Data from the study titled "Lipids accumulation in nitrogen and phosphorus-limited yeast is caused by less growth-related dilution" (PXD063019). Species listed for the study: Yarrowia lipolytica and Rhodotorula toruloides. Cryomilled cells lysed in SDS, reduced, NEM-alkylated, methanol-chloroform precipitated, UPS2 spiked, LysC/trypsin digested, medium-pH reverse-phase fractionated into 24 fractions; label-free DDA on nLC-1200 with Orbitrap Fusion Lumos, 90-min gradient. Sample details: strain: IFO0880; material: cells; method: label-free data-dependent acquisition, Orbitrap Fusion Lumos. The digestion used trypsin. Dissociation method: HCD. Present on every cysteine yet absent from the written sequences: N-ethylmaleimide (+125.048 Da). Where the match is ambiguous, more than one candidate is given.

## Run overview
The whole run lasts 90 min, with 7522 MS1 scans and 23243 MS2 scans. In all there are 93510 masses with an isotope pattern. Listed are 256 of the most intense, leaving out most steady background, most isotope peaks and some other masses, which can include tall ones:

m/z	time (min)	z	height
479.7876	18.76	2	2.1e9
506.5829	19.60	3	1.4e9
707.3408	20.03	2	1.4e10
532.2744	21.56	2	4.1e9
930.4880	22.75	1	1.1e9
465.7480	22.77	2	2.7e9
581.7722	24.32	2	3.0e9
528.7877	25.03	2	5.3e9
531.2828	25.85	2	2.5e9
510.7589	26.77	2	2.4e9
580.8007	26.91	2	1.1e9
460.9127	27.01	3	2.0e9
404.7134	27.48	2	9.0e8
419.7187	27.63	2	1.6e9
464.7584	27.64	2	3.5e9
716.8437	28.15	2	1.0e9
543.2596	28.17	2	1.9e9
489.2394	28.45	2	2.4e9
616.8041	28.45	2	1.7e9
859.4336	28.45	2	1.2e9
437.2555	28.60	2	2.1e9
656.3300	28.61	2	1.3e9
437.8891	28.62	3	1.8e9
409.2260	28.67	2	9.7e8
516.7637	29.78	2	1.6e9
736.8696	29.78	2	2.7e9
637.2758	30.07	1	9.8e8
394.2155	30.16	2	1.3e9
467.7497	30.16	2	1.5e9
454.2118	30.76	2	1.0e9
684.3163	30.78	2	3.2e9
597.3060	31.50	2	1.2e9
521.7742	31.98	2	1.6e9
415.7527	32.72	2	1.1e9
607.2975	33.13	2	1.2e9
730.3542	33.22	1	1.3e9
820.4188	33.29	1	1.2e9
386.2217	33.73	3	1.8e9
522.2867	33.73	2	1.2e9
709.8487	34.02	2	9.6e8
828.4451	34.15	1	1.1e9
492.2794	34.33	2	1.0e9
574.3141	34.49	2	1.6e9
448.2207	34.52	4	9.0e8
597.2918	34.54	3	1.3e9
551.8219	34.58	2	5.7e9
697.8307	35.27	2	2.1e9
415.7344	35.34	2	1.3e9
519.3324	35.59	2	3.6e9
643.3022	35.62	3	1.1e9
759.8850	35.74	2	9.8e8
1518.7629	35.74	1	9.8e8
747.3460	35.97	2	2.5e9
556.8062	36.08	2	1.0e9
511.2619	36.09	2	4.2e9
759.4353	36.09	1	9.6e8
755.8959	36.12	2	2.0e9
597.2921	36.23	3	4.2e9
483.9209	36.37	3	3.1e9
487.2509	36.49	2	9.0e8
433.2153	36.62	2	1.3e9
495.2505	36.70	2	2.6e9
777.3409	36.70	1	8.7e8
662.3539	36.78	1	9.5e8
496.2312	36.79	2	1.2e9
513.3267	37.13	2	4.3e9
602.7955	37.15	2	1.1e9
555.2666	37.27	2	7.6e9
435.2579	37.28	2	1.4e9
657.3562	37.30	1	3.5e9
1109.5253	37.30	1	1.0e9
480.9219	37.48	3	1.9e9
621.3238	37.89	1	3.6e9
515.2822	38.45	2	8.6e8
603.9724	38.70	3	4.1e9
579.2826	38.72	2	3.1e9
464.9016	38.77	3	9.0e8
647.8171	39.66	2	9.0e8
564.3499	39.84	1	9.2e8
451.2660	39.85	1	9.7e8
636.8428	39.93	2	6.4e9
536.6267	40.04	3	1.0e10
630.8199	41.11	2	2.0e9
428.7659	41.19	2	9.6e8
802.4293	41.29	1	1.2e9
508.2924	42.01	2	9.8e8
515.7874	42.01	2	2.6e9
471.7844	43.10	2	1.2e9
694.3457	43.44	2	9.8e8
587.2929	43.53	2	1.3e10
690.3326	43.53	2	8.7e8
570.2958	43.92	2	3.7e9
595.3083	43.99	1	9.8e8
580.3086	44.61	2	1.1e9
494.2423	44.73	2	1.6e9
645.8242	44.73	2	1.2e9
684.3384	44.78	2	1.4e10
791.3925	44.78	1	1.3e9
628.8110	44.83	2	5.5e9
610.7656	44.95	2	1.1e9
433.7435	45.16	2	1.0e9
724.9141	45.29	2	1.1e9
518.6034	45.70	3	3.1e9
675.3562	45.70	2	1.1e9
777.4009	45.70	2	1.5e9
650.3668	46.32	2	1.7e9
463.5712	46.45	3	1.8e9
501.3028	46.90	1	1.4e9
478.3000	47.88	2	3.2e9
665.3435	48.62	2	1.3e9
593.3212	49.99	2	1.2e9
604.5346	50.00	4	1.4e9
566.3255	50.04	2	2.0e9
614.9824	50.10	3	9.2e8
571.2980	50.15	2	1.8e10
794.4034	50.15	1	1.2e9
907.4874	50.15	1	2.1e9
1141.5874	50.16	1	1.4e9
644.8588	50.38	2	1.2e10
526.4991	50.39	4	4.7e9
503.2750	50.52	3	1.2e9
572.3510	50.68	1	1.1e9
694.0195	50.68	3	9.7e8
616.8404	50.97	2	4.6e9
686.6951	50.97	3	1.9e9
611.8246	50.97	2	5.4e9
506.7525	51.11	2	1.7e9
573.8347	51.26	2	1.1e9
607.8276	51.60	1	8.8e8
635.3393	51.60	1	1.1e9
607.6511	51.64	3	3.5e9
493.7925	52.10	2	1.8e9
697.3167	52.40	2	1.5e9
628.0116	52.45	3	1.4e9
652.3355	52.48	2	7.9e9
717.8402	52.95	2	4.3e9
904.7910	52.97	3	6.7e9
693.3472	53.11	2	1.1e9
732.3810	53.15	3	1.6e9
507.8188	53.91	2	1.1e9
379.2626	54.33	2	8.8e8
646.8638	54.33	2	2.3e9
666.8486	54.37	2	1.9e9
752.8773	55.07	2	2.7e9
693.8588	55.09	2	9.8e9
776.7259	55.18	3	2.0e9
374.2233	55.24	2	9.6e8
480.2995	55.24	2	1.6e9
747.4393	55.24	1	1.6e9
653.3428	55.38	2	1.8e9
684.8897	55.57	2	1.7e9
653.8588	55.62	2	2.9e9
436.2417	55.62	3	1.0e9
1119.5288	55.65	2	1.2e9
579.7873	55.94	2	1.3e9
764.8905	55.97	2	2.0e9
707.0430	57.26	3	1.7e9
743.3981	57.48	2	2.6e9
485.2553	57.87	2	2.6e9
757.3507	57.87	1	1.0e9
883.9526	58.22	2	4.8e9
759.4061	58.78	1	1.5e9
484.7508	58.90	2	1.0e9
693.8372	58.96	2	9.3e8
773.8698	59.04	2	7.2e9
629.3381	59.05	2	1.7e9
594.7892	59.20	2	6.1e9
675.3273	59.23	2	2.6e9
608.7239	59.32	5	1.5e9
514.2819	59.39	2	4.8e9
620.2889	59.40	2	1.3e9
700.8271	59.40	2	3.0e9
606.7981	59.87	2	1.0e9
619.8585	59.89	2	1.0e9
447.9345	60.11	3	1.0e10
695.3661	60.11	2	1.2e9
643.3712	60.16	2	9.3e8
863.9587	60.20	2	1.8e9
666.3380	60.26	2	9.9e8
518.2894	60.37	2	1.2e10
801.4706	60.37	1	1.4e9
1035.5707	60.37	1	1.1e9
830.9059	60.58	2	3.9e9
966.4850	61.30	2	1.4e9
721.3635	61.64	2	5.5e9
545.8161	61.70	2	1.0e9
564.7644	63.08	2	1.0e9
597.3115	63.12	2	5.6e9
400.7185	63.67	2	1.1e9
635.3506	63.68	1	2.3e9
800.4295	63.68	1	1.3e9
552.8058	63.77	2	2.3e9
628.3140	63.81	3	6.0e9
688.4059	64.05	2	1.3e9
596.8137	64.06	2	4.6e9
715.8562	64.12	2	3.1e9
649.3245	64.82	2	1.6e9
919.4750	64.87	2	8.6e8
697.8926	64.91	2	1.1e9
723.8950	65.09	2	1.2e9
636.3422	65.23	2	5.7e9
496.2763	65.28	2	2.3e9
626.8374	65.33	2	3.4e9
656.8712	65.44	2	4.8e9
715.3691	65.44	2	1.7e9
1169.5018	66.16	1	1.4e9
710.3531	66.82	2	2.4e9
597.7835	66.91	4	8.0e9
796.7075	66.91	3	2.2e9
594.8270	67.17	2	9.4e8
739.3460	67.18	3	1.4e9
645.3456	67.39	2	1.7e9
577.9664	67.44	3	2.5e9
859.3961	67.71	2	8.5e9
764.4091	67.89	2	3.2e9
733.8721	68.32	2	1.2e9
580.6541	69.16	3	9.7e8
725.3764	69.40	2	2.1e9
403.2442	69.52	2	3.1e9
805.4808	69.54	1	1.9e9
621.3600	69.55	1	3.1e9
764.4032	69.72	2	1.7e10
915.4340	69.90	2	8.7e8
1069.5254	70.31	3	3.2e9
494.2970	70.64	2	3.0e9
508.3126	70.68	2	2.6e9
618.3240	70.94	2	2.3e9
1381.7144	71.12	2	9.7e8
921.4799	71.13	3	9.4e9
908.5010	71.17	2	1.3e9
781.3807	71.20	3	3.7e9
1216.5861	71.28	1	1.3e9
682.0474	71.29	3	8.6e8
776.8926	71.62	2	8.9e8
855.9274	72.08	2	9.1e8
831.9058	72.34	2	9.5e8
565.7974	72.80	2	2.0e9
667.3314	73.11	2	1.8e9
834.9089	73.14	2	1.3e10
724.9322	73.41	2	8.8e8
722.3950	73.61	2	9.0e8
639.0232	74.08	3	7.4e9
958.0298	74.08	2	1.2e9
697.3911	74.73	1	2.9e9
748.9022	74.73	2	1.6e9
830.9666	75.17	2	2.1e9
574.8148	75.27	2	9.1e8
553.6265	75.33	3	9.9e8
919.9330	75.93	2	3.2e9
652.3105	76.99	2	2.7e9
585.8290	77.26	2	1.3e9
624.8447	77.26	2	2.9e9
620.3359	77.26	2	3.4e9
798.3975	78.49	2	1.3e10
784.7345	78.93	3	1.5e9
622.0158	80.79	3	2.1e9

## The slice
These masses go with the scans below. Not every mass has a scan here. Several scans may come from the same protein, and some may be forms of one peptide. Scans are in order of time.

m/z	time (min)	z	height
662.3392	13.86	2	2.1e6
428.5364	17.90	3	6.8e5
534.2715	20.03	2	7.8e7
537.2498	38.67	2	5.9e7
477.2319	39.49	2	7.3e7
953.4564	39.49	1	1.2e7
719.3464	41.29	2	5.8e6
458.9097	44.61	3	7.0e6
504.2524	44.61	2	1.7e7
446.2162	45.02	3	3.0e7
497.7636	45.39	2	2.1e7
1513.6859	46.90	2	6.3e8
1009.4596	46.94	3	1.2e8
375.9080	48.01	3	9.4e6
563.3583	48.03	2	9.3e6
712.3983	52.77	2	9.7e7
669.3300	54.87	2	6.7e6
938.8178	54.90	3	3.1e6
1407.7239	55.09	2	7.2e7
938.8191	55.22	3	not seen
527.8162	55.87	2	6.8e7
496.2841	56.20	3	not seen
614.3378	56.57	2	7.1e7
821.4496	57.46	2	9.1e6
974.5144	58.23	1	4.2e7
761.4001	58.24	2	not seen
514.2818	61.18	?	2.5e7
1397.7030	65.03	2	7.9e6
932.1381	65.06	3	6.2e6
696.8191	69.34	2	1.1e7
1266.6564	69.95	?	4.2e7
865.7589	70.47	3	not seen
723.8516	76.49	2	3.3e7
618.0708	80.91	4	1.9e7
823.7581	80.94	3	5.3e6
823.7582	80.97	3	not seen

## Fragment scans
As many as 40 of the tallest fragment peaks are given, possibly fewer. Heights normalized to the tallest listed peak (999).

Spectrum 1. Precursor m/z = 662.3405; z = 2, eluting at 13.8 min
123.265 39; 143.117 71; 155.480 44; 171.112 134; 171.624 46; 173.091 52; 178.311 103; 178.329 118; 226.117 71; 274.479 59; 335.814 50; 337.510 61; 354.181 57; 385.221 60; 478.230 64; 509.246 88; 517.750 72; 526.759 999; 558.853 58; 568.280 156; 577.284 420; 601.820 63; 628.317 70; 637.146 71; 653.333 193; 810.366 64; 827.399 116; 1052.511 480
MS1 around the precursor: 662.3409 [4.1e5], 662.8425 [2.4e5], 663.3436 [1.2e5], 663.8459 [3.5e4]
Interpreted peaks: no assignments
Potential peptides: no reliable match

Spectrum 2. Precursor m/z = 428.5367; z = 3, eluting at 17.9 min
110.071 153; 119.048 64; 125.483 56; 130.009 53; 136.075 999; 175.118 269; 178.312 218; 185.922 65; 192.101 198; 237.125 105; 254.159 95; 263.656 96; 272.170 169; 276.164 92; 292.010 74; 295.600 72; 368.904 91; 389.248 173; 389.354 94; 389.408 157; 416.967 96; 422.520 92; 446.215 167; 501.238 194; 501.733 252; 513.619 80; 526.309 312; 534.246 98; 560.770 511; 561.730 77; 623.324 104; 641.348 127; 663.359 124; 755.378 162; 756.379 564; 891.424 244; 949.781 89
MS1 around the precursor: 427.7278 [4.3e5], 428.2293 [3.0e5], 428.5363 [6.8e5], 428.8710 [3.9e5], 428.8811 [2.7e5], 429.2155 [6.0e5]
Interpreted peaks: H immonium = 110.07, Y immonium = 136.08, y1 = 175.12, a2 = 237.13, y4^2+ = 263.66, y2 = 276.16, y3 = 389.25, y6^2+ = 446.22, y7-H2O^2+ = 501.24, y7-NH3^2+ = 501.73, y4 = 526.31, y8^2+ = 560.77, y5 = 663.36, y6 = 891.42
Potential peptides:
#1 YTQCHHLTR 0.99
From: Uncharacterized protein (B0I71DRAFT_131873, A0A1D8NBR6, Yarrowia lipolytica)

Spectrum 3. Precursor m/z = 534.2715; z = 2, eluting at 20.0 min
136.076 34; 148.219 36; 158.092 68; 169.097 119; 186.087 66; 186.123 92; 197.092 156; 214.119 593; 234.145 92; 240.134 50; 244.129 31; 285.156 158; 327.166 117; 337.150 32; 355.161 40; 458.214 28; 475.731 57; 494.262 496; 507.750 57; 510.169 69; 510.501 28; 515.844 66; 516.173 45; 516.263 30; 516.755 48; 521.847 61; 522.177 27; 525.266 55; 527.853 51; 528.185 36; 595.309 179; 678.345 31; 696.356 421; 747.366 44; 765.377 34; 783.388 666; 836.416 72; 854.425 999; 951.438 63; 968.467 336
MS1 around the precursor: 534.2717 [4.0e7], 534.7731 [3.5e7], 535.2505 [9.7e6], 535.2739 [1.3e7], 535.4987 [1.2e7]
Interpreted peaks: Y immonium = 136.08, int. NA-CO = 158.09, int. NA = 186.09, a2 = 186.12, b2-NH3 = 197.09, b2 = 214.12, y2 = 234.15, b3 = 285.16, b4-NH3 = 355.16, y9-H2O^2+ = 475.73, y4 = 494.26, prec-H2O^2+ = 525.27, y5 = 595.31, y6-H2O = 678.35, y6 = 696.36, y7-H2O = 765.38, y7 = 783.39, y8-H2O = 836.42, y8 = 854.43, y9-NH3 = 951.44, y9 = 968.47
Potential peptides:
#1 VNASTTPYSK 0.99
From: Ribosome biogenesis protein SLX9 (RHTO0S_08e02476g, A0A061B251)

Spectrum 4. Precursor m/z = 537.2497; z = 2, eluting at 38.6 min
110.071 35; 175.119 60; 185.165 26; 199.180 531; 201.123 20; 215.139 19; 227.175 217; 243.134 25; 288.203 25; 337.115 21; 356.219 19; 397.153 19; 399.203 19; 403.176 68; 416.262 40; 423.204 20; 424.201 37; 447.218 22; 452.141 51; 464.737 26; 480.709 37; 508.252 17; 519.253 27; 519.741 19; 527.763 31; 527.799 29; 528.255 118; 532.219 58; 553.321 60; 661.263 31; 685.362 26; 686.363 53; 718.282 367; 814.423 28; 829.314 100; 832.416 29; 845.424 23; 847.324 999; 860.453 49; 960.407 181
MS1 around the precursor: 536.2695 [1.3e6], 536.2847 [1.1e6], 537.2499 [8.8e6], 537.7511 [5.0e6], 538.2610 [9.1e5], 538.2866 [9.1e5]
Interpreted peaks: y1 = 175.12, a2 = 199.18, int. LE-CO = 215.14, b2 = 227.18, int. LE = 243.13, b3 = 356.22, y2 = 403.18, y7^2+ = 480.71, y3 = 532.22, y4 = 661.26, y5 = 718.28, y6-H2O = 829.31, y6 = 847.32, y7 = 960.41
Potential peptides:
#1 LLEGEECR 0.99
From: Keratin, type II cytoskeletal 2 epidermal (KRT2, P35908, Homo sapiens) (or a close relative), a common contaminant

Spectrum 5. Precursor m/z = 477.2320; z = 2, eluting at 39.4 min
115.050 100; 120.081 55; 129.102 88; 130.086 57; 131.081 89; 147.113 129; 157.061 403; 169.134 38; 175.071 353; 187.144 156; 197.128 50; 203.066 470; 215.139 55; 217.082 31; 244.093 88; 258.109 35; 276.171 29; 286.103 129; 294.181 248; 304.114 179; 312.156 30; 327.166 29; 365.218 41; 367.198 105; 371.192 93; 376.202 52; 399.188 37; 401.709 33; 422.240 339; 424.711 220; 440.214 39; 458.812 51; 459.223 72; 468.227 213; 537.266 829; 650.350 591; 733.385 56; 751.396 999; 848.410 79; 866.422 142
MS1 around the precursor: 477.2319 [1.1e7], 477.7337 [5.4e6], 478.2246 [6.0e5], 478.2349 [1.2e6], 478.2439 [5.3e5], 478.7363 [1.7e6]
Interpreted peaks: F immonium = 120.08, y1-H2O = 129.10, y1-NH3 = 130.09, y1 = 147.11, a2 = 175.07, int. TL-CO = 187.14, int. TL-H2O = 197.13, b2 = 203.07, int. TL = 215.14, int. DT = 217.08, int. DGA = 244.09, y2-H2O = 276.17, b3-H2O = 286.10, y2 = 294.18, b3 = 304.11, y3 = 365.22, y7-H2O^2+ = 367.20, y7^2+ = 376.20, b4-H2O = 399.19, y4 = 422.24, y8-H2O^2+ = 424.71, prec-H2O^2+ = 468.23, y5 = 537.27, y6 = 650.35, y7-H2O = 733.39, y7 = 751.40, y8-H2O = 848.41, y8 = 866.42
Potential peptides:
#1 SDTLDGAFK 0.99
From: Mechanosensitive ion channel protein (FGENESH: predicted gene_3.62, A0A0K3CB35)

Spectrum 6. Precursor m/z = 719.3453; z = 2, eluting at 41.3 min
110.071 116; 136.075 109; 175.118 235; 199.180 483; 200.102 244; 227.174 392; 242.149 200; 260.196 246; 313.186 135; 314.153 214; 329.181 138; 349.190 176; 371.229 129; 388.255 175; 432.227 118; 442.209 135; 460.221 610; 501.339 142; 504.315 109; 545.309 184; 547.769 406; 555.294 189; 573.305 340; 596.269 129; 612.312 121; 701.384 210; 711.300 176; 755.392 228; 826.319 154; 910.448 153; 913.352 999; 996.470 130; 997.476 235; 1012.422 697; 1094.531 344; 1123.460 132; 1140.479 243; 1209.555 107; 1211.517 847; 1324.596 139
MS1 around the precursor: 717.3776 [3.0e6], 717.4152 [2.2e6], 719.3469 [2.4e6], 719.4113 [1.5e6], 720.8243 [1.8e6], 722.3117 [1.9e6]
Interpreted peaks: Y immonium = 136.08, y1 = 175.12, a2 = 199.18, int. AQ = 200.10, b2 = 227.17, int. LAQ = 313.19, y4 = 596.27, y5 = 711.30, y6 = 826.32, y7 = 913.35, y8 = 1012.42, y9-NH3 = 1123.46, y9 = 1140.48, y10 = 1211.52, y11 = 1324.60
Potential peptides:
#1 ILAQVSDDEYER 0.99
From: Exostosin family-domain containing protein (AAT19DRAFT_10105, A0A2S9ZZS1)

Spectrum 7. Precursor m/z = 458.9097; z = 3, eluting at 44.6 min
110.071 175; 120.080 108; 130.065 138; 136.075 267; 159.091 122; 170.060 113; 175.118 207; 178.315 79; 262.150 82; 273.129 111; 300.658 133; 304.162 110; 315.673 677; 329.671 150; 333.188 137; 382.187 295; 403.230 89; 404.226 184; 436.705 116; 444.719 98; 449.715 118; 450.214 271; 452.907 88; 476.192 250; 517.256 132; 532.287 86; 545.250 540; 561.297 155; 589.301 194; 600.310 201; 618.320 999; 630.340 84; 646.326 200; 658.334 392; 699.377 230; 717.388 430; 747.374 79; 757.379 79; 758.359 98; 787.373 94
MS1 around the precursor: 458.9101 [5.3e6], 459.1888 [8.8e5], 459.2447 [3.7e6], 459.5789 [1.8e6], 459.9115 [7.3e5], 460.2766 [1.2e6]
Interpreted peaks: H immonium = 110.07, F immonium = 120.08, Y immonium = 136.08, y1 = 175.12, b4^2+ = 273.13, y6-H2O^2+ = 300.66, y2 = 304.16, b5^2+ = 329.67, b3 = 382.19, y3 = 403.23, prec-H2O^3+ = 452.91, a4 = 517.26, b4 = 545.25, y5 = 561.30, y6-H2O = 600.31, y6 = 618.32, a5 = 630.34, b5 = 658.33, y7-H2O = 699.38, y7 = 717.39
Potential peptides:
#1 PFHYIVGTGVER 0.99
From: BY PROTMAP: gi|472585224|gb|EMS22790.1| START-like domain protein [Rhodosporidium toruloides NP11] gi|647400007|emb|CDR45070.1| RHTO0S10e04786g1_1 [Rhodosporidium toruloides] (FGENESH: predicted gene_6.209, A0A0K3CJS5)

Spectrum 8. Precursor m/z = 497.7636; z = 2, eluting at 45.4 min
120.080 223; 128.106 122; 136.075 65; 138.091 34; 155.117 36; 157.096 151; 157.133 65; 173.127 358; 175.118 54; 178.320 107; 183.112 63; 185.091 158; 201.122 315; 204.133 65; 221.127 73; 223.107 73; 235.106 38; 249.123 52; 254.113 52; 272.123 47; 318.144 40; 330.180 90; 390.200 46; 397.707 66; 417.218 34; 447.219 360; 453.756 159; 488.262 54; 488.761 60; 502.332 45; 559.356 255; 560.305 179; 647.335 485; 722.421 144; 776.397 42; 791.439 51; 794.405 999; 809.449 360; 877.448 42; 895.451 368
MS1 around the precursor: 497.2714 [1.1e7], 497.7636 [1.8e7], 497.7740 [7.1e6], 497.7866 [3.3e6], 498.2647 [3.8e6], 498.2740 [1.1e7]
Interpreted peaks: F immonium = 120.08, a2 = 173.13, b2-H2O = 183.11, b2 = 201.12, y2 = 204.13, int. TF-CO = 221.13, int. FS = 235.11, int. TF = 249.12, b3-H2O = 330.18, y4 = 390.20, y8^2+ = 397.71, b4-H2O = 417.22, y5 = 447.22, prec-H2O^2+ = 488.76, y6 = 560.31, y7 = 647.34, y8-H2O = 776.40, y8 = 794.41, y9-H2O = 877.45, y9 = 895.45
Potential peptides:
#1 VTFSIGGEGK 0.99
From: BY PROTMAP: gi|472585224|gb|EMS22790.1| START-like domain protein [Rhodosporidium toruloides NP11] gi|647400007|emb|CDR45070.1| RHTO0S10e04786g1_1 [Rhodosporidium toruloides] (FGENESH: predicted gene_6.209, A0A0K3CJS5)
Probably mixed in: SPSYGTLLR [z=2] - y1 = 175.12, b2 = 185.09, b3 = 272.12, y4 = 502.33, y5 = 559.36, y6 = 722.42, y7 = 809.45

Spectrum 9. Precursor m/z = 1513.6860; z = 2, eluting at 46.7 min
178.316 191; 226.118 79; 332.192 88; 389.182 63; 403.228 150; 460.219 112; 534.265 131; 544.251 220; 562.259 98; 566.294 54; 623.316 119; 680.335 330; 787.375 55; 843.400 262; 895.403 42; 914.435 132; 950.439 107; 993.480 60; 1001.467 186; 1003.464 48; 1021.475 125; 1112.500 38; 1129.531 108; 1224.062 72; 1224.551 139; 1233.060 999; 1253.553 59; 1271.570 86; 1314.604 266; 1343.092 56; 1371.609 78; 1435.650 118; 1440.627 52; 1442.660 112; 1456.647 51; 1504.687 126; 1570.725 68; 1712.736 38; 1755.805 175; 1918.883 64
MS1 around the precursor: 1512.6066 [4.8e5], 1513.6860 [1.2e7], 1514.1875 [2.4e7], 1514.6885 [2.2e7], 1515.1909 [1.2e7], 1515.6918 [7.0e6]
Interpreted peaks: int. PQ = 226.12, y3 = 332.19, int. YPQ = 389.18, y4 = 403.23, int. PQYA = 460.22, a7 = 534.27, b7-H2O = 544.25, b7 = 562.26, y5 = 566.29, y6 = 623.32, y7 = 680.34, b9 = 787.38, y8 = 843.40, y9 = 914.44, b10 = 950.44, a11 = 993.48, y10 = 1001.47, y19^2+ = 1003.46, b11 = 1021.48, y11-NH3 = 1112.50, y11 = 1129.53, y23-H2O^2+ = 1224.06, y23-NH3^2+ = 1224.55, y23^2+ = 1233.06, b13-H2O = 1253.55, b13 = 1271.57, y13 = 1314.60, y25^2+ = 1343.09, y26^2+ = 1371.61, y28^2+ = 1435.65, y14 = 1442.66, b15 = 1456.65, prec-H2O^2+ = 1504.69, y15 = 1570.73, y17 = 1755.81, y18 = 1918.88
Potential peptides:
#1 GVGAGGYPQYASYGQQQGQQSAYGGYANAK 0.99
From: RNA polymerase II degradation factor 1 (FGENESH: predicted gene_17.105, A0A0K3CVP8)

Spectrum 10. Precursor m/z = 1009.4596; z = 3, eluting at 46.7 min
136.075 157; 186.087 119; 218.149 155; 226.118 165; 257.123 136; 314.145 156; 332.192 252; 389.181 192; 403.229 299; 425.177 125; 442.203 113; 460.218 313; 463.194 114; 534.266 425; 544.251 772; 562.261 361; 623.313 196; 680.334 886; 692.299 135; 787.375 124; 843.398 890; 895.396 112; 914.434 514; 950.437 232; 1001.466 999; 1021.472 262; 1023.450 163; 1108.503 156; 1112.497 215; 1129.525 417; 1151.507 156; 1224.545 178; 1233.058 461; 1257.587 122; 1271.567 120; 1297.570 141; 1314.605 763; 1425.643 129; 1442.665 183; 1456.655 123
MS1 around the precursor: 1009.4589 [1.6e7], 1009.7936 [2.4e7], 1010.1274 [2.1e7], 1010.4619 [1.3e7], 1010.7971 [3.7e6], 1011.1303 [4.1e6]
The same neutral mass as scan 9, in a different charge state and at about the same time. Shared peaks include that scan's y7, y8, y9, y10, y11, y13, y14 and y23^2+.
Interpreted peaks: Y immonium = 136.08, int. GQ = 186.09, y2 = 218.15, int. PQ = 226.12, int. QQ = 257.12, int. GQQ = 314.15, y3 = 332.19, int. YPQ = 389.18, y4 = 403.23, int. GQQQ = 442.20, int. PQYA = 460.22, a7 = 534.27, b7-H2O = 544.25, b7 = 562.26, y6 = 623.31, y7 = 680.33, b9 = 787.38, y8 = 843.40, y9 = 914.43, b10 = 950.44, y10 = 1001.47, b11 = 1021.47, b12 = 1108.50, y11-NH3 = 1112.50, y11 = 1129.53, y23-NH3^2+ = 1224.55, y23^2+ = 1233.06, y12 = 1257.59, b13 = 1271.57, y13-NH3 = 1297.57, y13 = 1314.61, y14-NH3 = 1425.64, y14 = 1442.67, b15 = 1456.66
Potential peptides:
#1 GVGAGGYPQYASYGQQQGQQSAYGGYANAK 0.99
From: RNA polymerase II degradation factor 1 (FGENESH: predicted gene_17.105, A0A0K3CVP8)

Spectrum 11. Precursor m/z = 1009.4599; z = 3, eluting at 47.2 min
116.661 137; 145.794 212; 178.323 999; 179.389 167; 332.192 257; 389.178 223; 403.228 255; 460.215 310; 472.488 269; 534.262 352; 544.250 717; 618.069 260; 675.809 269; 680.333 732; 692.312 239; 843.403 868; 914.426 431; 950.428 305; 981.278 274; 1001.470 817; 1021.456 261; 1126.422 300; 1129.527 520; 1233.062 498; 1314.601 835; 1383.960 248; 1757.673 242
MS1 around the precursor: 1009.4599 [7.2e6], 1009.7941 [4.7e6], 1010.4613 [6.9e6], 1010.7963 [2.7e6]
The same neutral mass as scan 9, in a different charge state. Recurring here: that scan's y4, y7, y8, y9, y10, y11, y13 and y23^2+.
Interpreted peaks: y3 = 332.19, int. YPQ = 389.18, y4 = 403.23, int. PQYA = 460.22, b7-H2O = 544.25, y7 = 680.33, y8 = 843.40, y9 = 914.43, b10 = 950.43, y10 = 1001.47, b11 = 1021.46, y11 = 1129.53, y23^2+ = 1233.06, y13 = 1314.60
Potential peptides:
#1 GVGAGGYPQYASYGQQQGQQSAYGGYANAK 0.90
From: RNA polymerase II degradation factor 1 (FGENESH: predicted gene_17.105, A0A0K3CVP8)

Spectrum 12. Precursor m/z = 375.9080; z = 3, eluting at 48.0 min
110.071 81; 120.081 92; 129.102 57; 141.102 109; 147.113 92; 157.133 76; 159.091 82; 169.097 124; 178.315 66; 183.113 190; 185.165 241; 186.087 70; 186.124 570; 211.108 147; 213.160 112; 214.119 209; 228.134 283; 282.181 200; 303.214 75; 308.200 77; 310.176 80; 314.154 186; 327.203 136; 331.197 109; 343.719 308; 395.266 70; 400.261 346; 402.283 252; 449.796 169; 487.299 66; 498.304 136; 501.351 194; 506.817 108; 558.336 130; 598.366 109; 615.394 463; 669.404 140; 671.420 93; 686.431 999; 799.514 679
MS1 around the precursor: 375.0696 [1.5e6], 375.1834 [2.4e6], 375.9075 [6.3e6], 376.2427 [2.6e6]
Interpreted peaks: y1-H2O = 129.10, y1 = 147.11, int. VL-CO = 185.17, int. AN = 186.09, int. NV-CO = 186.12, b2-NH3 = 211.11, int. VL = 213.16, int. NV = 214.12, b2 = 228.13, y2 = 303.21, y5^2+ = 308.20, b3-NH3 = 310.18, b3 = 327.20, y6^2+ = 343.72, y7^2+ = 400.26, y3 = 402.28, y8^2+ = 449.80, y9-NH3^2+ = 498.30, y4 = 501.35, y9^2+ = 506.82, y5-NH3 = 598.37, y5 = 615.39, y6-NH3 = 669.40, y6 = 686.43, y7 = 799.51
Potential peptides:
#1 LNVLANVVRK 0.90

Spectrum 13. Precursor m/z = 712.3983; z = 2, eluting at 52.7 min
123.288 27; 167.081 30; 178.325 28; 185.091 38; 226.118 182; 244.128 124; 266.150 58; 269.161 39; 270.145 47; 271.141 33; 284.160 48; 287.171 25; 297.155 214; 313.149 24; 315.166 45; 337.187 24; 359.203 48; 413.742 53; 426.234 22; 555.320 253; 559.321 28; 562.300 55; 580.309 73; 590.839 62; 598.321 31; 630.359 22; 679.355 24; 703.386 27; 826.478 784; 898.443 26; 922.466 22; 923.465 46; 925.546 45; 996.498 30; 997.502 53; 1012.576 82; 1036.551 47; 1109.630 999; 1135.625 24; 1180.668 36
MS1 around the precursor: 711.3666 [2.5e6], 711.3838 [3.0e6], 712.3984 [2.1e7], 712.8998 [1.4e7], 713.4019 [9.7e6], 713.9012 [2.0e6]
Interpreted peaks: int. PS-H2O = 167.08, int. PS = 185.09, b3-H2O = 226.12, b3 = 244.13, int. PSV-H2O = 266.15, int. TAP = 270.15, int. PSV = 284.16, a4 = 287.17, b4-H2O = 297.16, b4 = 315.17, y3 = 359.20, y8^2+ = 413.74, y11^2+ = 555.32, y5 = 559.32, b7-H2O = 580.31, y12^2+ = 590.84, b7 = 598.32, y6 = 630.36, prec-H2O^2+ = 703.39, y8 = 826.48, y9 = 925.55, y10 = 1012.58, y11 = 1109.63, y12 = 1180.67
Potential peptides:
#1 AATAPSVPVASLPSR 0.99
From: RNA polymerase II degradation factor 1 (FGENESH: predicted gene_17.105, A0A0K3CVP8)

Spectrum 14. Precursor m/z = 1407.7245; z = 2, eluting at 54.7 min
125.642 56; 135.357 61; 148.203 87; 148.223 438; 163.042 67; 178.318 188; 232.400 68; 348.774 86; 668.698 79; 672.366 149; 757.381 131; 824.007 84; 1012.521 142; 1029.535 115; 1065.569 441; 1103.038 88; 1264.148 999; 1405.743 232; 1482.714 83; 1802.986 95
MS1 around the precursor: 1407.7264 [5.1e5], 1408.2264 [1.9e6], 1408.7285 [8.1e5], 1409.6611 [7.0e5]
Interpreted peaks: y7 = 672.37, b8 = 757.38, y22^2+ = 1029.54, y11 = 1065.57, y27^2+ = 1264.15, y15 = 1405.74
Potential peptides:
#1 STVPPGAFPSAPQATPATAPPAQPAGQATK 0.60
#2 something else 0.40
From: Stress response protein NST1 (FGENESH: predicted gene_13.259, A0A0K3CNL1), if the peptide is right

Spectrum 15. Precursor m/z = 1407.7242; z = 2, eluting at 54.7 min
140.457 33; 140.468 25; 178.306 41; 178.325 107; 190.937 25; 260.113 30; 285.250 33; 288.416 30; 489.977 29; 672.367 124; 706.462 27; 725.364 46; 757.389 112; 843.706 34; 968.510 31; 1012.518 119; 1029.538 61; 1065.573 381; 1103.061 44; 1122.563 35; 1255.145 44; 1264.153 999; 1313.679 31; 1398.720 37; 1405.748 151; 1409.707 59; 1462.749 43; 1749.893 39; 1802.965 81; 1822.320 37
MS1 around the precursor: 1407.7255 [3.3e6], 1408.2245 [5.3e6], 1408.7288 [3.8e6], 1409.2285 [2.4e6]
Interpreted peaks: y7 = 672.37, b8 = 757.39, y10 = 968.51, b11 = 1012.52, y22^2+ = 1029.54, y11 = 1065.57, y23^2+ = 1103.06, y27-H2O^2+ = 1255.15, y27^2+ = 1264.15, y28^2+ = 1313.68, prec-H2O^2+ = 1398.72, y15 = 1405.75, b15 = 1409.71, b19 = 1749.89, y19 = 1802.97
Potential peptides:
#1 STVPPGAFPSAPQATPATAPPAQPAGQATK 0.90
From: Stress response protein NST1 (FGENESH: predicted gene_13.259, A0A0K3CNL1)

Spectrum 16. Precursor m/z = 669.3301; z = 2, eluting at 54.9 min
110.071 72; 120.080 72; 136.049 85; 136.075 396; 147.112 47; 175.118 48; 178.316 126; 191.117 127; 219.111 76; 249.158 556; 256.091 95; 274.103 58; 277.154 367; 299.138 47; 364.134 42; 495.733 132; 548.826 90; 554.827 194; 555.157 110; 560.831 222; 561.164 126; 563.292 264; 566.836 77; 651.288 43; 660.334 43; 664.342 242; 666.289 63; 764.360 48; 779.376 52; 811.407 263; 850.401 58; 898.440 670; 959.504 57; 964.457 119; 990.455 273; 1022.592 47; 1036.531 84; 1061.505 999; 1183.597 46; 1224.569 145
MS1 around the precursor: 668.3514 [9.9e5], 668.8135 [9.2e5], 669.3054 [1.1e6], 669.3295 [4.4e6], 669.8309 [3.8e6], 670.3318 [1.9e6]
Interpreted peaks: F immonium = 120.08, Y immonium = 136.08, y1 = 175.12, a2 = 249.16, b2 = 277.15, y4 = 563.29, y5 = 664.34, y6 = 811.41, y7 = 898.44, y8 = 1061.51, y9 = 1224.57
Potential peptides:
#1 IYYSFTPQYR 0.99
From: Mechanosensitive ion channel protein (FGENESH: predicted gene_3.62, A0A0K3CB35)

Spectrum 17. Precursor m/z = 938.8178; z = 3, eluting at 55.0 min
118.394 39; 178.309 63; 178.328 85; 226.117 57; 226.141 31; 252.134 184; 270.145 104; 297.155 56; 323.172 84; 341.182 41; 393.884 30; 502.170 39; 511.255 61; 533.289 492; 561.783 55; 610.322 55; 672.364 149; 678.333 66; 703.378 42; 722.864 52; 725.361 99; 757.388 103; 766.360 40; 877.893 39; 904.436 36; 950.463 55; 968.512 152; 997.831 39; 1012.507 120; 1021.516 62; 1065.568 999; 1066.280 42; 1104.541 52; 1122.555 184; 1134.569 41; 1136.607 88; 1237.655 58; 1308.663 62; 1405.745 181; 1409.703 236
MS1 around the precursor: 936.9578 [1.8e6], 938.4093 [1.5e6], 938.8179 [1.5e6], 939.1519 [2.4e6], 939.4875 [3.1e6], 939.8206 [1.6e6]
The same neutral mass as scan 15, at another charge and at about the same time. The peaks in common include scan 15's b8, b11, b15, y7, y10, y11 and y15.
Interpreted peaks: int. PQ = 226.12, int. PPG = 252.13, b3-H2O = 270.15, int. APQ = 297.16, int. PPGA = 323.17, int. ATPA = 341.18, y11^2+ = 533.29, b7 = 610.32, y7 = 672.36, y15^2+ = 703.38, b8 = 757.39, y10 = 968.51, b11 = 1012.51, y11 = 1065.57, y12 = 1136.61, y13 = 1237.66, b14 = 1308.66, y15 = 1405.75, b15 = 1409.70
Potential peptides:
#1 STVPPGAFPSAPQATPATAPPAQPAGQATK 0.90
From: Stress response protein NST1 (FGENESH: predicted gene_13.259, A0A0K3CNL1)

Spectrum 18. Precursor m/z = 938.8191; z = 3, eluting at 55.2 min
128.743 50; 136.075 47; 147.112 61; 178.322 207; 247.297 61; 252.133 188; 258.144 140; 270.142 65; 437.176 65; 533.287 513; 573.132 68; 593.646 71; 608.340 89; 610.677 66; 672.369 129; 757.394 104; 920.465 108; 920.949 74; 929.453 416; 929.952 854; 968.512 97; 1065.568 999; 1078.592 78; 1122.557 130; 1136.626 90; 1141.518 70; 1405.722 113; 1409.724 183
The same neutral mass as scan 15, at another charge and at about the same time. Shared peaks include that scan's b8, b15, y7, y10, y11 and y15.
Interpreted peaks: y1 = 147.11, int. PPG = 252.13, b3-H2O = 270.14, y11^2+ = 533.29, y7 = 672.37, b8 = 757.39, y10 = 968.51, y11 = 1065.57, y15 = 1405.72, b15 = 1409.72
Potential peptides:
#1 STVPPGAFPSAPQATPATAPPAQPAGQATK 0.60
#2 something else 0.40
From: Stress response protein NST1 (FGENESH: predicted gene_13.259, A0A0K3CNL1), if the peptide is right

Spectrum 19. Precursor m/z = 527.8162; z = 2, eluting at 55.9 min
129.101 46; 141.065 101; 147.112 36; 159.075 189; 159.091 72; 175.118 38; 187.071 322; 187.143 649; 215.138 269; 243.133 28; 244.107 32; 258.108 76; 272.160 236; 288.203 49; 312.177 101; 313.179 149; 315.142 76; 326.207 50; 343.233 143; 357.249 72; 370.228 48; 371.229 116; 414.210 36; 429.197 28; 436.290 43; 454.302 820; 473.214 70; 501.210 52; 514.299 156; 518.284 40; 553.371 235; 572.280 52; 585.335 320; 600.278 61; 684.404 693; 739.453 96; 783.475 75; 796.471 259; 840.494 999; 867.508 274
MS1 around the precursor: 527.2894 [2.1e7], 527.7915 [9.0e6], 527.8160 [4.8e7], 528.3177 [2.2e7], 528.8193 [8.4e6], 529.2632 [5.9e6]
Interpreted peaks: y1 = 175.12, a2 = 187.14, b2 = 215.14, int. EL = 243.13, b3 = 272.16, y2 = 288.20, a4 = 343.23, b4 = 371.23, y4 = 514.30, y5 = 585.34, y6 = 684.40, y7 = 783.48, y8 = 840.49
Potential peptides:
#1 TLGVVAPELR 0.99
From: Mechanosensitive ion channel protein (FGENESH: predicted gene_3.62, A0A0K3CB35)
Probably mixed in: GEAGWVPPLK [z=2] - y1 = 147.11, b2 = 187.07, b3 = 258.11, y3 = 357.25, y4 = 454.30, b5 = 501.21, y5 = 553.37, b6 = 600.28, y6 = 739.45, y7 = 796.47, y8 = 867.51

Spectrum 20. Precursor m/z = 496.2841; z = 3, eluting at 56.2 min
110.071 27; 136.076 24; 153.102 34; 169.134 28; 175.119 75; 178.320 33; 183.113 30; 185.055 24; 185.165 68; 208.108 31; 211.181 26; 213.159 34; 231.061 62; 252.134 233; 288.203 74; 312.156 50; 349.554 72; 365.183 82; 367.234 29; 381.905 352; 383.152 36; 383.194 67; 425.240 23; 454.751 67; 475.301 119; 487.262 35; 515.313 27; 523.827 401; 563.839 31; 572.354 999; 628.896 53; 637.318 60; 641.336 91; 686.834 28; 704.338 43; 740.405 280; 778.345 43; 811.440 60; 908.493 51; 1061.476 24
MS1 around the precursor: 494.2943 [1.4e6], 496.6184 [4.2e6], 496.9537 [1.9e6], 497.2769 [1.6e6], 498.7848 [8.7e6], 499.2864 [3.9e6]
Interpreted peaks: y1 = 175.12, b2 = 231.06, y2 = 288.20, y10^3+ = 381.91, y8^2+ = 475.30, y9-NH3^2+ = 515.31, y9^2+ = 523.83, y10-NH3^2+ = 563.84, y10^2+ = 572.35, y11^2+ = 628.90
Potential peptides:
#1 DDLPPPPRPLTLR 0.95
From: Lysophospholipase (FGENESH: predicted gene_3.67, A0A0K3CB40)

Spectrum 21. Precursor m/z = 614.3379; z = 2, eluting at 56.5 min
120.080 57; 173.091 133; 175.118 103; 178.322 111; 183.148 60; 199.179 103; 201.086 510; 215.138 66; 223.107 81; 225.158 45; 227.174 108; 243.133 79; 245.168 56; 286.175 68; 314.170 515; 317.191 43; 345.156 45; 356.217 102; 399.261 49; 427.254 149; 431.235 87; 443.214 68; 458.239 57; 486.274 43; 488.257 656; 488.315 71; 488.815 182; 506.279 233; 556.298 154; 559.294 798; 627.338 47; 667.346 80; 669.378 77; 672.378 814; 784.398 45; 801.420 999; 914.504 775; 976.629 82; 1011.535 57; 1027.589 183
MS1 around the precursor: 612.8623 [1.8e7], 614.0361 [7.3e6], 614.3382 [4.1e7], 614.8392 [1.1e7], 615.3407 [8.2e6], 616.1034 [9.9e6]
Interpreted peaks: no assignments
Potential peptides: unknown

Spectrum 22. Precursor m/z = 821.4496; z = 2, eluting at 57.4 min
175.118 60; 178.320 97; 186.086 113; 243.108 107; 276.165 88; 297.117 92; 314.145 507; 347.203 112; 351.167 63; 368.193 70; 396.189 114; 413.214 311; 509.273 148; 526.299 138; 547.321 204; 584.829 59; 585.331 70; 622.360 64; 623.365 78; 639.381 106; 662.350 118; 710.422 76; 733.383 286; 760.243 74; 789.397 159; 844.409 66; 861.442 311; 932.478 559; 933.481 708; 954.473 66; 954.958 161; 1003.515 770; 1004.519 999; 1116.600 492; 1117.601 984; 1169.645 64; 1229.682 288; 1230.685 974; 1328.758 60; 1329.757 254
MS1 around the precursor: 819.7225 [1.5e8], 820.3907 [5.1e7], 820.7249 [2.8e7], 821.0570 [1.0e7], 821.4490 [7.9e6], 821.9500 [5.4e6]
Interpreted peaks: y1 = 175.12, b2 = 186.09, int. NQ = 243.11, y2 = 276.17, b3-NH3 = 297.12, b3 = 314.15, y3 = 347.20, b4-NH3 = 396.19, b4 = 413.21, b5-NH3 = 509.27, b5 = 526.30, y5 = 547.32, b6-NH3 = 622.36, b6 = 639.38, y6 = 662.35, b7 = 710.42, y7 = 733.38, y8-NH3 = 844.41, y8 = 861.44, y9 = 932.48, y10 = 1003.52, y11 = 1116.60, y12 = 1229.68, y13 = 1328.76
Potential peptides:
#1 ANQVLLAAQADSIATR 0.99
From: Uncharacterized protein (AAT19DRAFT_11087, A0A2S9ZX59)

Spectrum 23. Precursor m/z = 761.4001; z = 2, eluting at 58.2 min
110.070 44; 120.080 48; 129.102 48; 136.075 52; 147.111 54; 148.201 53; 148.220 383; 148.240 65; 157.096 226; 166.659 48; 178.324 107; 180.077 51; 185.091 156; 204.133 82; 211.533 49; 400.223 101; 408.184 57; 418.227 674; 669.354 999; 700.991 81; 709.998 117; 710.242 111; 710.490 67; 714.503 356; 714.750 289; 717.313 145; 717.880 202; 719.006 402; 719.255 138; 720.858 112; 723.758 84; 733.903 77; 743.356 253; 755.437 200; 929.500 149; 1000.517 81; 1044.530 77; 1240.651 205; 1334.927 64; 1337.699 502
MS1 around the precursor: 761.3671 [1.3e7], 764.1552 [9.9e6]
Interpreted peaks: F immonium = 120.08, y1-H2O = 129.10, y1 = 147.11, a2 = 157.10, b2 = 185.09, y2 = 204.13, y13^2+ = 669.35, y14^2+ = 717.88, y7 = 755.44, y9 = 929.50, y10 = 1044.53, y12 = 1240.65, y13 = 1337.70
Potential peptides:
#1 SPPPVDSSPPPFLGK 0.99
From: BY PROTMAP: gi|472585224|gb|EMS22790.1| START-like domain protein [Rhodosporidium toruloides NP11] gi|647400007|emb|CDR45070.1| RHTO0S10e04786g1_1 [Rhodosporidium toruloides] (FGENESH: predicted gene_6.209, A0A0K3CJS5)

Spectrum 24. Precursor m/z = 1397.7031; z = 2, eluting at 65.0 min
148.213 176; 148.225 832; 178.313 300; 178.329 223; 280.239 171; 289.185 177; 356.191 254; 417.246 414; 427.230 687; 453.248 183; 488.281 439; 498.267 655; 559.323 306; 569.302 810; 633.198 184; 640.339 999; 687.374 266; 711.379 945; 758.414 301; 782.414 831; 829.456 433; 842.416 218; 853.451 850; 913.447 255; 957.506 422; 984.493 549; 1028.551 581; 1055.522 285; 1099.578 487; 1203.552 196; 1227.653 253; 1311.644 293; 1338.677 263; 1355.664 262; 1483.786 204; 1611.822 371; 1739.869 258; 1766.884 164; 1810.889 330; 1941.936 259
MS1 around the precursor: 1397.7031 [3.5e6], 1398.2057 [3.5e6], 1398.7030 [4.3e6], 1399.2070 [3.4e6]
Interpreted peaks: y3 = 289.19, b5 = 356.19, y4 = 417.25, b6 = 427.23, y5 = 488.28, b7 = 498.27, y6 = 559.32, b8 = 569.30, b9 = 640.34, y7 = 687.37, b10 = 711.38, y8 = 758.41, b11 = 782.41, y9 = 829.46, b12 = 853.45, y10 = 957.51, b13 = 984.49, y11 = 1028.55, b14 = 1055.52, y12 = 1099.58, y13 = 1227.65, b16 = 1311.64, y14-NH3 = 1338.68, y15 = 1483.79, y16 = 1611.82, y17 = 1739.87, b20 = 1766.88, y18 = 1810.89, y19 = 1941.94
Potential peptides:
#1 AAAAAAAAAAAAMAQQQQQAAQAAQAAQAAK 0.99
From: Stress response protein NST1 (FGENESH: predicted gene_13.259, A0A0K3CNL1)

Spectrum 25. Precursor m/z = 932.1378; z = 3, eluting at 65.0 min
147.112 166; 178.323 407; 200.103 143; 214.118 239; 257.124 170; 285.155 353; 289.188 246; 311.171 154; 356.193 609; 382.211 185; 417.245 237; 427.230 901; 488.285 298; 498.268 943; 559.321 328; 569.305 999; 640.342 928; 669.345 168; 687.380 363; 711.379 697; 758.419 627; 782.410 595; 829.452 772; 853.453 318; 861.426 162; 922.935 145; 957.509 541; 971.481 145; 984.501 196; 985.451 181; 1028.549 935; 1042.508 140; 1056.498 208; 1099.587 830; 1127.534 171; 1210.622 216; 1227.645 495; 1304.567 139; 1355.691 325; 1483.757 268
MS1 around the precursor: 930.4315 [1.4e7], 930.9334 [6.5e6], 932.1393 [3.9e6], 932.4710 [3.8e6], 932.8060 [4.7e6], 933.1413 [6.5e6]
The same neutral mass as scan 24, at another charge and at about the same time. Shared peaks include scan 24's y7, y8, y9, y10, y11, y12, y13 and y15.
Interpreted peaks: y1 = 147.11, int. AQ = 200.10, b3 = 214.12, int. QQ = 257.12, b4 = 285.16, y3 = 289.19, b5 = 356.19, y4 = 417.25, b6 = 427.23, y5 = 488.29, b7 = 498.27, y6 = 559.32, b8 = 569.31, b9 = 640.34, y7 = 687.38, b10 = 711.38, y8 = 758.42, b11 = 782.41, y9 = 829.45, b12 = 853.45, y10 = 957.51, y19^2+ = 971.48, b13 = 984.50, y11 = 1028.55, y12 = 1099.59, y13-NH3 = 1210.62, y13 = 1227.65, y14 = 1355.69, y15 = 1483.76
Potential peptides:
#1 AAAAAAAAAAAAMAQQQQQAAQAAQAAQAAK 0.99
From: Stress response protein NST1 (FGENESH: predicted gene_13.259, A0A0K3CNL1)

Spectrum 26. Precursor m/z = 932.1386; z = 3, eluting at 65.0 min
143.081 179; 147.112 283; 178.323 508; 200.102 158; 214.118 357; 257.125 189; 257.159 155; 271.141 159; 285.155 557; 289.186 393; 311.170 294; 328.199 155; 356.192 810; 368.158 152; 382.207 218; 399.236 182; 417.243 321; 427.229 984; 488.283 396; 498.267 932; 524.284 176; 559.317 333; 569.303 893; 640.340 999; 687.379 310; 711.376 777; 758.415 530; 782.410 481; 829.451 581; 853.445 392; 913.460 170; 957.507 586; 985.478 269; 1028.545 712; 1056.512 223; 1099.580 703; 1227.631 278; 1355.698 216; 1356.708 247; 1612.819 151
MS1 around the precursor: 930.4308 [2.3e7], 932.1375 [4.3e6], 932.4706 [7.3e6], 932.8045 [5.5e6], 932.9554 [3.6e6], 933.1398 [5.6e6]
Same neutral mass as scan 24, in a different charge state and at about the same time. Shared peaks include scan 24's y6, y7, y8, y9, y10, y11, y12 and y13.
Interpreted peaks: b2 = 143.08, y1 = 147.11, int. AQ = 200.10, b3 = 214.12, int. QQ = 257.13, a4 = 257.16, int. QAA = 271.14, b4 = 285.16, y3 = 289.19, a5 = 328.20, b5 = 356.19, y4-H2O = 399.24, y4 = 417.24, b6 = 427.23, y5 = 488.28, b7 = 498.27, y6 = 559.32, b8 = 569.30, b9 = 640.34, y7 = 687.38, b10 = 711.38, y8 = 758.42, b11 = 782.41, y9 = 829.45, b12 = 853.45, y10 = 957.51, y11 = 1028.55, y12 = 1099.58, y13 = 1227.63, y14 = 1355.70, y14 M+1 = 1356.71
Potential peptides:
#1 AAAAAAAAAAAAMAQQQQQAAQAAQAAQAAK 0.99
From: Stress response protein NST1 (FGENESH: predicted gene_13.259, A0A0K3CNL1)

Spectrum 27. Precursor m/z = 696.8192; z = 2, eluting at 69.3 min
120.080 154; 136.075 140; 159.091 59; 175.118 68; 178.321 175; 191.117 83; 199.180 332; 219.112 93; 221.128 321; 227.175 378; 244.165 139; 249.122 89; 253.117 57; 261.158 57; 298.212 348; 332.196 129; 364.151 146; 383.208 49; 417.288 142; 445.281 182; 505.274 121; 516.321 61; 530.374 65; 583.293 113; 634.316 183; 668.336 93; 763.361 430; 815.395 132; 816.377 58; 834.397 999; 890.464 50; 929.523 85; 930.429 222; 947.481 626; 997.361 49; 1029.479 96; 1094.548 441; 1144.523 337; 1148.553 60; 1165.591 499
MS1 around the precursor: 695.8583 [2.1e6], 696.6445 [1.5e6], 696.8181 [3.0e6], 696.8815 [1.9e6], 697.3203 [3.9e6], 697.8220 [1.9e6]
Interpreted peaks: F immonium = 120.08, a2 = 221.13, b2 = 249.12, b3 = 364.15, y6 = 668.34, y7 = 815.40, y8 = 930.43, y9 = 1029.48, y10 = 1144.52
Potential peptides:
#1 TFDVDFGTSFEK 0.90
From: Mechanosensitive ion channel protein (FGENESH: predicted gene_3.62, A0A0K3CB35)

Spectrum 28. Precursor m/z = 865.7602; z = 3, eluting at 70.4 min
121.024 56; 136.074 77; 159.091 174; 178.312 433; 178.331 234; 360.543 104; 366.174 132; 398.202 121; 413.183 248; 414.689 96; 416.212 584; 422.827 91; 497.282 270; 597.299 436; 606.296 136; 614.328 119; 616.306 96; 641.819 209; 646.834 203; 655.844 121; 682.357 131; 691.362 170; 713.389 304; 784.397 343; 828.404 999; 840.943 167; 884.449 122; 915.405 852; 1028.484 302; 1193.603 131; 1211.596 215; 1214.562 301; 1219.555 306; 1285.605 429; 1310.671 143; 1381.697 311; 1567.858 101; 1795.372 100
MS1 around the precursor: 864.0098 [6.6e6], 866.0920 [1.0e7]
Interpreted peaks: W immonium = 159.09, y4-H2O = 398.20, y8^2+ = 414.69, y4 = 416.21, b6-NH3 = 597.30, b12^2+ = 606.30, b6 = 614.33, y6 = 616.31, b13-H2O^2+ = 646.83, b13^2+ = 655.84, b14-H2O^2+ = 682.36, b14^2+ = 691.36, b7 = 713.39, b15^2+ = 784.40, b16^2+ = 840.94, b17^2+ = 884.45, y9 = 915.41, y10 = 1028.48, b12-H2O = 1193.60, b12 = 1211.60, y11 = 1214.56, y12 = 1285.61, b13 = 1310.67, b14 = 1381.70
Potential peptides:
#1 RDGSVVVDPQGTVAWLSPDAEPN[Deamidated]GK 0.80
#2 something else 0.20
From: FGENESH: predicted gene_7.251 protein (FGENESH: predicted gene_7.251, A0A0K3CHP1), if the peptide is right

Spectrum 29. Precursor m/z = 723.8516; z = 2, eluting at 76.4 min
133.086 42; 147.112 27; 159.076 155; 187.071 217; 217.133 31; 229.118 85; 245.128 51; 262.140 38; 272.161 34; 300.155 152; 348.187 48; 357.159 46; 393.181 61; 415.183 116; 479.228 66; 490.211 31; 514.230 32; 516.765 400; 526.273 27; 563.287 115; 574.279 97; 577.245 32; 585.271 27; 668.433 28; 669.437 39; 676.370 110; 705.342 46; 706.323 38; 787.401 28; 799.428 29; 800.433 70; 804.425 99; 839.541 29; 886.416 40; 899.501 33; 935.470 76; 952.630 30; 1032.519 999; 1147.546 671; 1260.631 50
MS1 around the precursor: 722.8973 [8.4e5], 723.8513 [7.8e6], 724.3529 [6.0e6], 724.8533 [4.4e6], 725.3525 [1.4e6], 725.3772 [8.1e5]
Interpreted peaks: y1 = 147.11, a2 = 159.08, b2 = 187.07, int. ID = 229.12, y2 = 262.14, a3 = 272.16, b3 = 300.16, int. PMQ = 357.16, y3 = 393.18, b4 = 415.18, y9^2+ = 516.77, y5 = 563.29, y10^2+ = 574.28, y6 = 676.37, y7-NH3 = 787.40, y7 = 804.43, y8 = 935.47, y9 = 1032.52, y10 = 1147.55, y11 = 1260.63
Potential peptides:
#1 DAIDPMQLGLMDK 0.99
From: tRNA pseudouridine synthase 1 (FGENESH: predicted gene_9.132, A0A0K3CKG4)

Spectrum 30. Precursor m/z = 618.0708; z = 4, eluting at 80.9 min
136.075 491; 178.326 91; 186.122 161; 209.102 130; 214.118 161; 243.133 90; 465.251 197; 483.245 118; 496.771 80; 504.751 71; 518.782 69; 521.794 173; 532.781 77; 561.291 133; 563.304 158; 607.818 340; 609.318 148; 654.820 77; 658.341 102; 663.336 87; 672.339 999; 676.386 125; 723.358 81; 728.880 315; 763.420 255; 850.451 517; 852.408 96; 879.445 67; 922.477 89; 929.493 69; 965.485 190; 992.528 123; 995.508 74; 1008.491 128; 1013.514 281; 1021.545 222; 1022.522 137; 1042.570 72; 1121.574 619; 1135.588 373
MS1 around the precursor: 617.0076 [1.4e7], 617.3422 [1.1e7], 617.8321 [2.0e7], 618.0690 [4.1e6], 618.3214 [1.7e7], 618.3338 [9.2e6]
Interpreted peaks: Y immonium = 136.08, b2 = 209.10, int. EL = 243.13, b10^2+ = 465.25, b11^2+ = 521.79, y5 = 563.30, b13^2+ = 607.82, b14-H2O^2+ = 663.34, b14^2+ = 672.34, y6 = 676.39, b15^2+ = 728.88, y7 = 763.42, y8 = 850.45, b10 = 929.49, y9-H2O = 995.51, y9 = 1013.51, b11 = 1042.57
Potential peptides:
#1 AHGLVAHTAAIGDELYSSLTDLSK 0.90
From: 4-aminobutyrate aminotransferase (FGENESH: predicted gene_8.189, A0A0K3CHQ2)

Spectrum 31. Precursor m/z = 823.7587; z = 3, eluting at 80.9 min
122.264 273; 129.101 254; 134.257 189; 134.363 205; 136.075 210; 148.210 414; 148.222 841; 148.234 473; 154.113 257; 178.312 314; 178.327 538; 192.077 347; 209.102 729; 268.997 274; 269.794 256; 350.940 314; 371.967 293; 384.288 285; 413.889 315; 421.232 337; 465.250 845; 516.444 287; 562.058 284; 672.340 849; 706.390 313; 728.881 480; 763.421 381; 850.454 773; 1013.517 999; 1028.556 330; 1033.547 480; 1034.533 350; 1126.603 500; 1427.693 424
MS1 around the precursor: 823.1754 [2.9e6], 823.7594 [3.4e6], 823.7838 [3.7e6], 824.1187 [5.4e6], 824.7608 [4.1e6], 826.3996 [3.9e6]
Same neutral mass as scan 30, in a different charge state and at about the same time. The peaks in common include scan 30's b2, b10^2+, b14^2+, b15^2+, y7, y8 and y9.
Interpreted peaks: y1-H2O = 129.10, Y immonium = 136.08, b2 = 209.10, b10^2+ = 465.25, b14^2+ = 672.34, b15^2+ = 728.88, y7 = 763.42, y8 = 850.45, y9 = 1013.52, y10 = 1126.60, y13 = 1427.69
Potential peptides:
#1 AHGLVAHTAAIGDELYSSLTDLSK 0.90
From: 4-aminobutyrate aminotransferase (FGENESH: predicted gene_8.189, A0A0K3CHQ2)

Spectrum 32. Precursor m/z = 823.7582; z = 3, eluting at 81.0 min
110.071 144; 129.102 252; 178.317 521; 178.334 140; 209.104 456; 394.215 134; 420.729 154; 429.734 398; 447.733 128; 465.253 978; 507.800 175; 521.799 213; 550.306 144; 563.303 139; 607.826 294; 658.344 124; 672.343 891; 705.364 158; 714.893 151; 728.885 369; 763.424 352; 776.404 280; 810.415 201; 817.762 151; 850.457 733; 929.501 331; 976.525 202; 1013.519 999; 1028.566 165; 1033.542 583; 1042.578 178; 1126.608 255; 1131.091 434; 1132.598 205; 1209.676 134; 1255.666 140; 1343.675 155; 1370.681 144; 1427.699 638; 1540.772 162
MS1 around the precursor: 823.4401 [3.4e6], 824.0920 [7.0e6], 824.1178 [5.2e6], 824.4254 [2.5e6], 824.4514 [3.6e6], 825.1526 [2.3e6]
Same neutral mass as scan 30, in a different charge state and at about the same time. Recurring here: that scan's b11^2+, b13^2+, b14^2+, b15^2+, y5, y7, y8 and y9.
Interpreted peaks: H immonium = 110.07, y1-H2O = 129.10, b2 = 209.10, b8^2+ = 394.22, b9-H2O^2+ = 420.73, b9^2+ = 429.73, b10^2+ = 465.25, b11^2+ = 521.80, b12^2+ = 550.31, y5 = 563.30, b13^2+ = 607.83, b14^2+ = 672.34, b15^2+ = 728.89, y7 = 763.42, b16^2+ = 810.42, prec-H2O^3+ = 817.76, y8 = 850.46, b10 = 929.50, y9 = 1013.52, b11 = 1042.58, y10 = 1126.61, y22^2+ = 1131.09, b14 = 1343.68, y12 = 1370.68, y13 = 1427.70, y14 = 1540.77
Potential peptides:
#1 AHGLVAHTAAIGDELYSSLTDLSK 0.99
From: 4-aminobutyrate aminotransferase (FGENESH: predicted gene_8.189, A0A0K3CHQ2)

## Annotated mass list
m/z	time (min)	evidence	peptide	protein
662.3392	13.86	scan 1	unlabelled	-
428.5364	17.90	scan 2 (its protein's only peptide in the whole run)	YTQCHHLTR	Uncharacterized protein (A0A1D8NBR6) (rests on one peptide)
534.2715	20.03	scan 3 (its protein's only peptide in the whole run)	VNASTTPYSK	Ribosome biogenesis protein SLX9 (A0A061B251) (rests on one peptide)
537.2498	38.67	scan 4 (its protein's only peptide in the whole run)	LLEGEECR	KRT2 of Homo sapiens (or a close relative), a contaminant (rests on one peptide)
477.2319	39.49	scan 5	SDTLDGAFK	Mechanosensitive ion channel protein (A0A0K3CB35)
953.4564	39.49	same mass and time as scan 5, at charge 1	SDTLDGAFK	Mechanosensitive ion channel protein (A0A0K3CB35)
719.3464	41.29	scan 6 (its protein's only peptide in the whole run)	ILAQVSDDEYER	Exostosin family-domain containing protein (A0A2S9ZZS1) (rests on one peptide)
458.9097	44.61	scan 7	PFHYIVGTGVER	BY PROTMAP: gi|472585224|gb|EMS22790.1| START-like domain protein [Rhodosporidium toruloides NP11] gi|647400007|emb|CDR45070.1| RHTO0S10e04786g1_1 [Rhodosporidium toruloides] (A0A0K3CJS5)
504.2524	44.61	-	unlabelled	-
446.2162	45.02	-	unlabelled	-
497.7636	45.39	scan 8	VTFSIGGEGK	BY PROTMAP: gi|472585224|gb|EMS22790.1| START-like domain protein [Rhodosporidium toruloides NP11] gi|647400007|emb|CDR45070.1| RHTO0S10e04786g1_1 [Rhodosporidium toruloides] (A0A0K3CJS5)
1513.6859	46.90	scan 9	GVGAGGYPQYASYGQQQGQQSAYGGYANAK	RNA polymerase II degradation factor 1 (A0A0K3CVP8)
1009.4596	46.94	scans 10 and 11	GVGAGGYPQYASYGQQQGQQSAYGGYANAK	RNA polymerase II degradation factor 1 (A0A0K3CVP8)
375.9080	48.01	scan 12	LNVLANVVRK	-
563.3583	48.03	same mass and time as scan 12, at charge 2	LNVLANVVRK	-
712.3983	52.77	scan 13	AATAPSVPVASLPSR	RNA polymerase II degradation factor 1 (A0A0K3CVP8)
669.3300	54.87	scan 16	IYYSFTPQYR	Mechanosensitive ion channel protein (A0A0K3CB35)
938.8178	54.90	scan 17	STVPPGAFPSAPQATPATAPPAQPAGQATK	Stress response protein NST1 (A0A0K3CNL1)
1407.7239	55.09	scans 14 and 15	STVPPGAFPSAPQATPATAPPAQPAGQATK	Stress response protein NST1 (A0A0K3CNL1)
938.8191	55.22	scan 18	STVPPGAFPSAPQATPATAPPAQPAGQATK (uncertain)	Stress response protein NST1 (A0A0K3CNL1), if the peptide is right
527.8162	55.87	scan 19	TLGVVAPELR	Mechanosensitive ion channel protein (A0A0K3CB35)
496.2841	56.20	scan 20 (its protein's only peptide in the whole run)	DDLPPPPRPLTLR	Lysophospholipase (A0A0K3CB40) (rests on one peptide)
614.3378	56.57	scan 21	unlabelled	-
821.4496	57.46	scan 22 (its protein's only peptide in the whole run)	ANQVLLAAQADSIATR	Uncharacterized protein (A0A2S9ZX59) (rests on one peptide)
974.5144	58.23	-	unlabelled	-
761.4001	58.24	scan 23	SPPPVDSSPPPFLGK	BY PROTMAP: gi|472585224|gb|EMS22790.1| START-like domain protein [Rhodosporidium toruloides NP11] gi|647400007|emb|CDR45070.1| RHTO0S10e04786g1_1 [Rhodosporidium toruloides] (A0A0K3CJS5)
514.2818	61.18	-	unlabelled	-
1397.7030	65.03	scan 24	AAAAAAAAAAAAMAQQQQQAAQAAQAAQAAK	Stress response protein NST1 (A0A0K3CNL1)
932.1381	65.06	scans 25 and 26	AAAAAAAAAAAAMAQQQQQAAQAAQAAQAAK	Stress response protein NST1 (A0A0K3CNL1)
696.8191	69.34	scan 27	TFDVDFGTSFEK	Mechanosensitive ion channel protein (A0A0K3CB35)
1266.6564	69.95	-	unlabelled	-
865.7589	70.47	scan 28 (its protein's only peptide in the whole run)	RDGSVVVDPQGTVAWLSPDAEPN[Deamidated]GK (uncertain)	FGENESH: predicted gene_7.251 protein (A0A0K3CHP1), if the peptide is right (rests on one peptide)
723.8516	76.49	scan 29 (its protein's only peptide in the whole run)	DAIDPMQLGLMDK	tRNA pseudouridine synthase 1 (A0A0K3CKG4) (rests on one peptide)
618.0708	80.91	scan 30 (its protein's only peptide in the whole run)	AHGLVAHTAAIGDELYSSLTDLSK	4-aminobutyrate aminotransferase (A0A0K3CHQ2) (rests on one peptide)
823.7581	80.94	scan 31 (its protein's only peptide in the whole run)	AHGLVAHTAAIGDELYSSLTDLSK	4-aminobutyrate aminotransferase (A0A0K3CHQ2) (rests on one peptide)
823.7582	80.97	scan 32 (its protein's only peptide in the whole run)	AHGLVAHTAAIGDELYSSLTDLSK	4-aminobutyrate aminotransferase (A0A0K3CHQ2) (rests on one peptide)

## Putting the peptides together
- Scans 5, 16, 19 and 27: 4 peptides of Mechanosensitive ion channel protein (FGENESH: predicted gene_3.62, A0A0K3CB35). These scans cover residues 381-390, 496-504, 576-585 and 772-783 of its 939 residues.
- Scans 7, 8 and 23: 3 peptides of BY PROTMAP: gi|472585224|gb|EMS22790.1| START-like domain protein [Rhodosporidium toruloides NP11] gi|647400007|emb|CDR45070.1| RHTO0S10e04786g1_1 [Rhodosporidium toruloides] (FGENESH: predicted gene_6.209, A0A0K3CJS5). These scans cover residues 461-472, 591-600 and 748-762 of its 831 residues.
- Scans 9, 10, 11 and 13: 2 peptides of RNA polymerase II degradation factor 1 (FGENESH: predicted gene_17.105, A0A0K3CVP8). These scans cover residues 101-115 and 776-805 of its 815 residues.
- Scans 15, 17, 24, 25 and 26: 2 peptides of Stress response protein NST1 (FGENESH: predicted gene_13.259, A0A0K3CNL1). These scans cover residues 4-33 and 364-394 of its 1458 residues. Scans 14 and 18 may belong here too.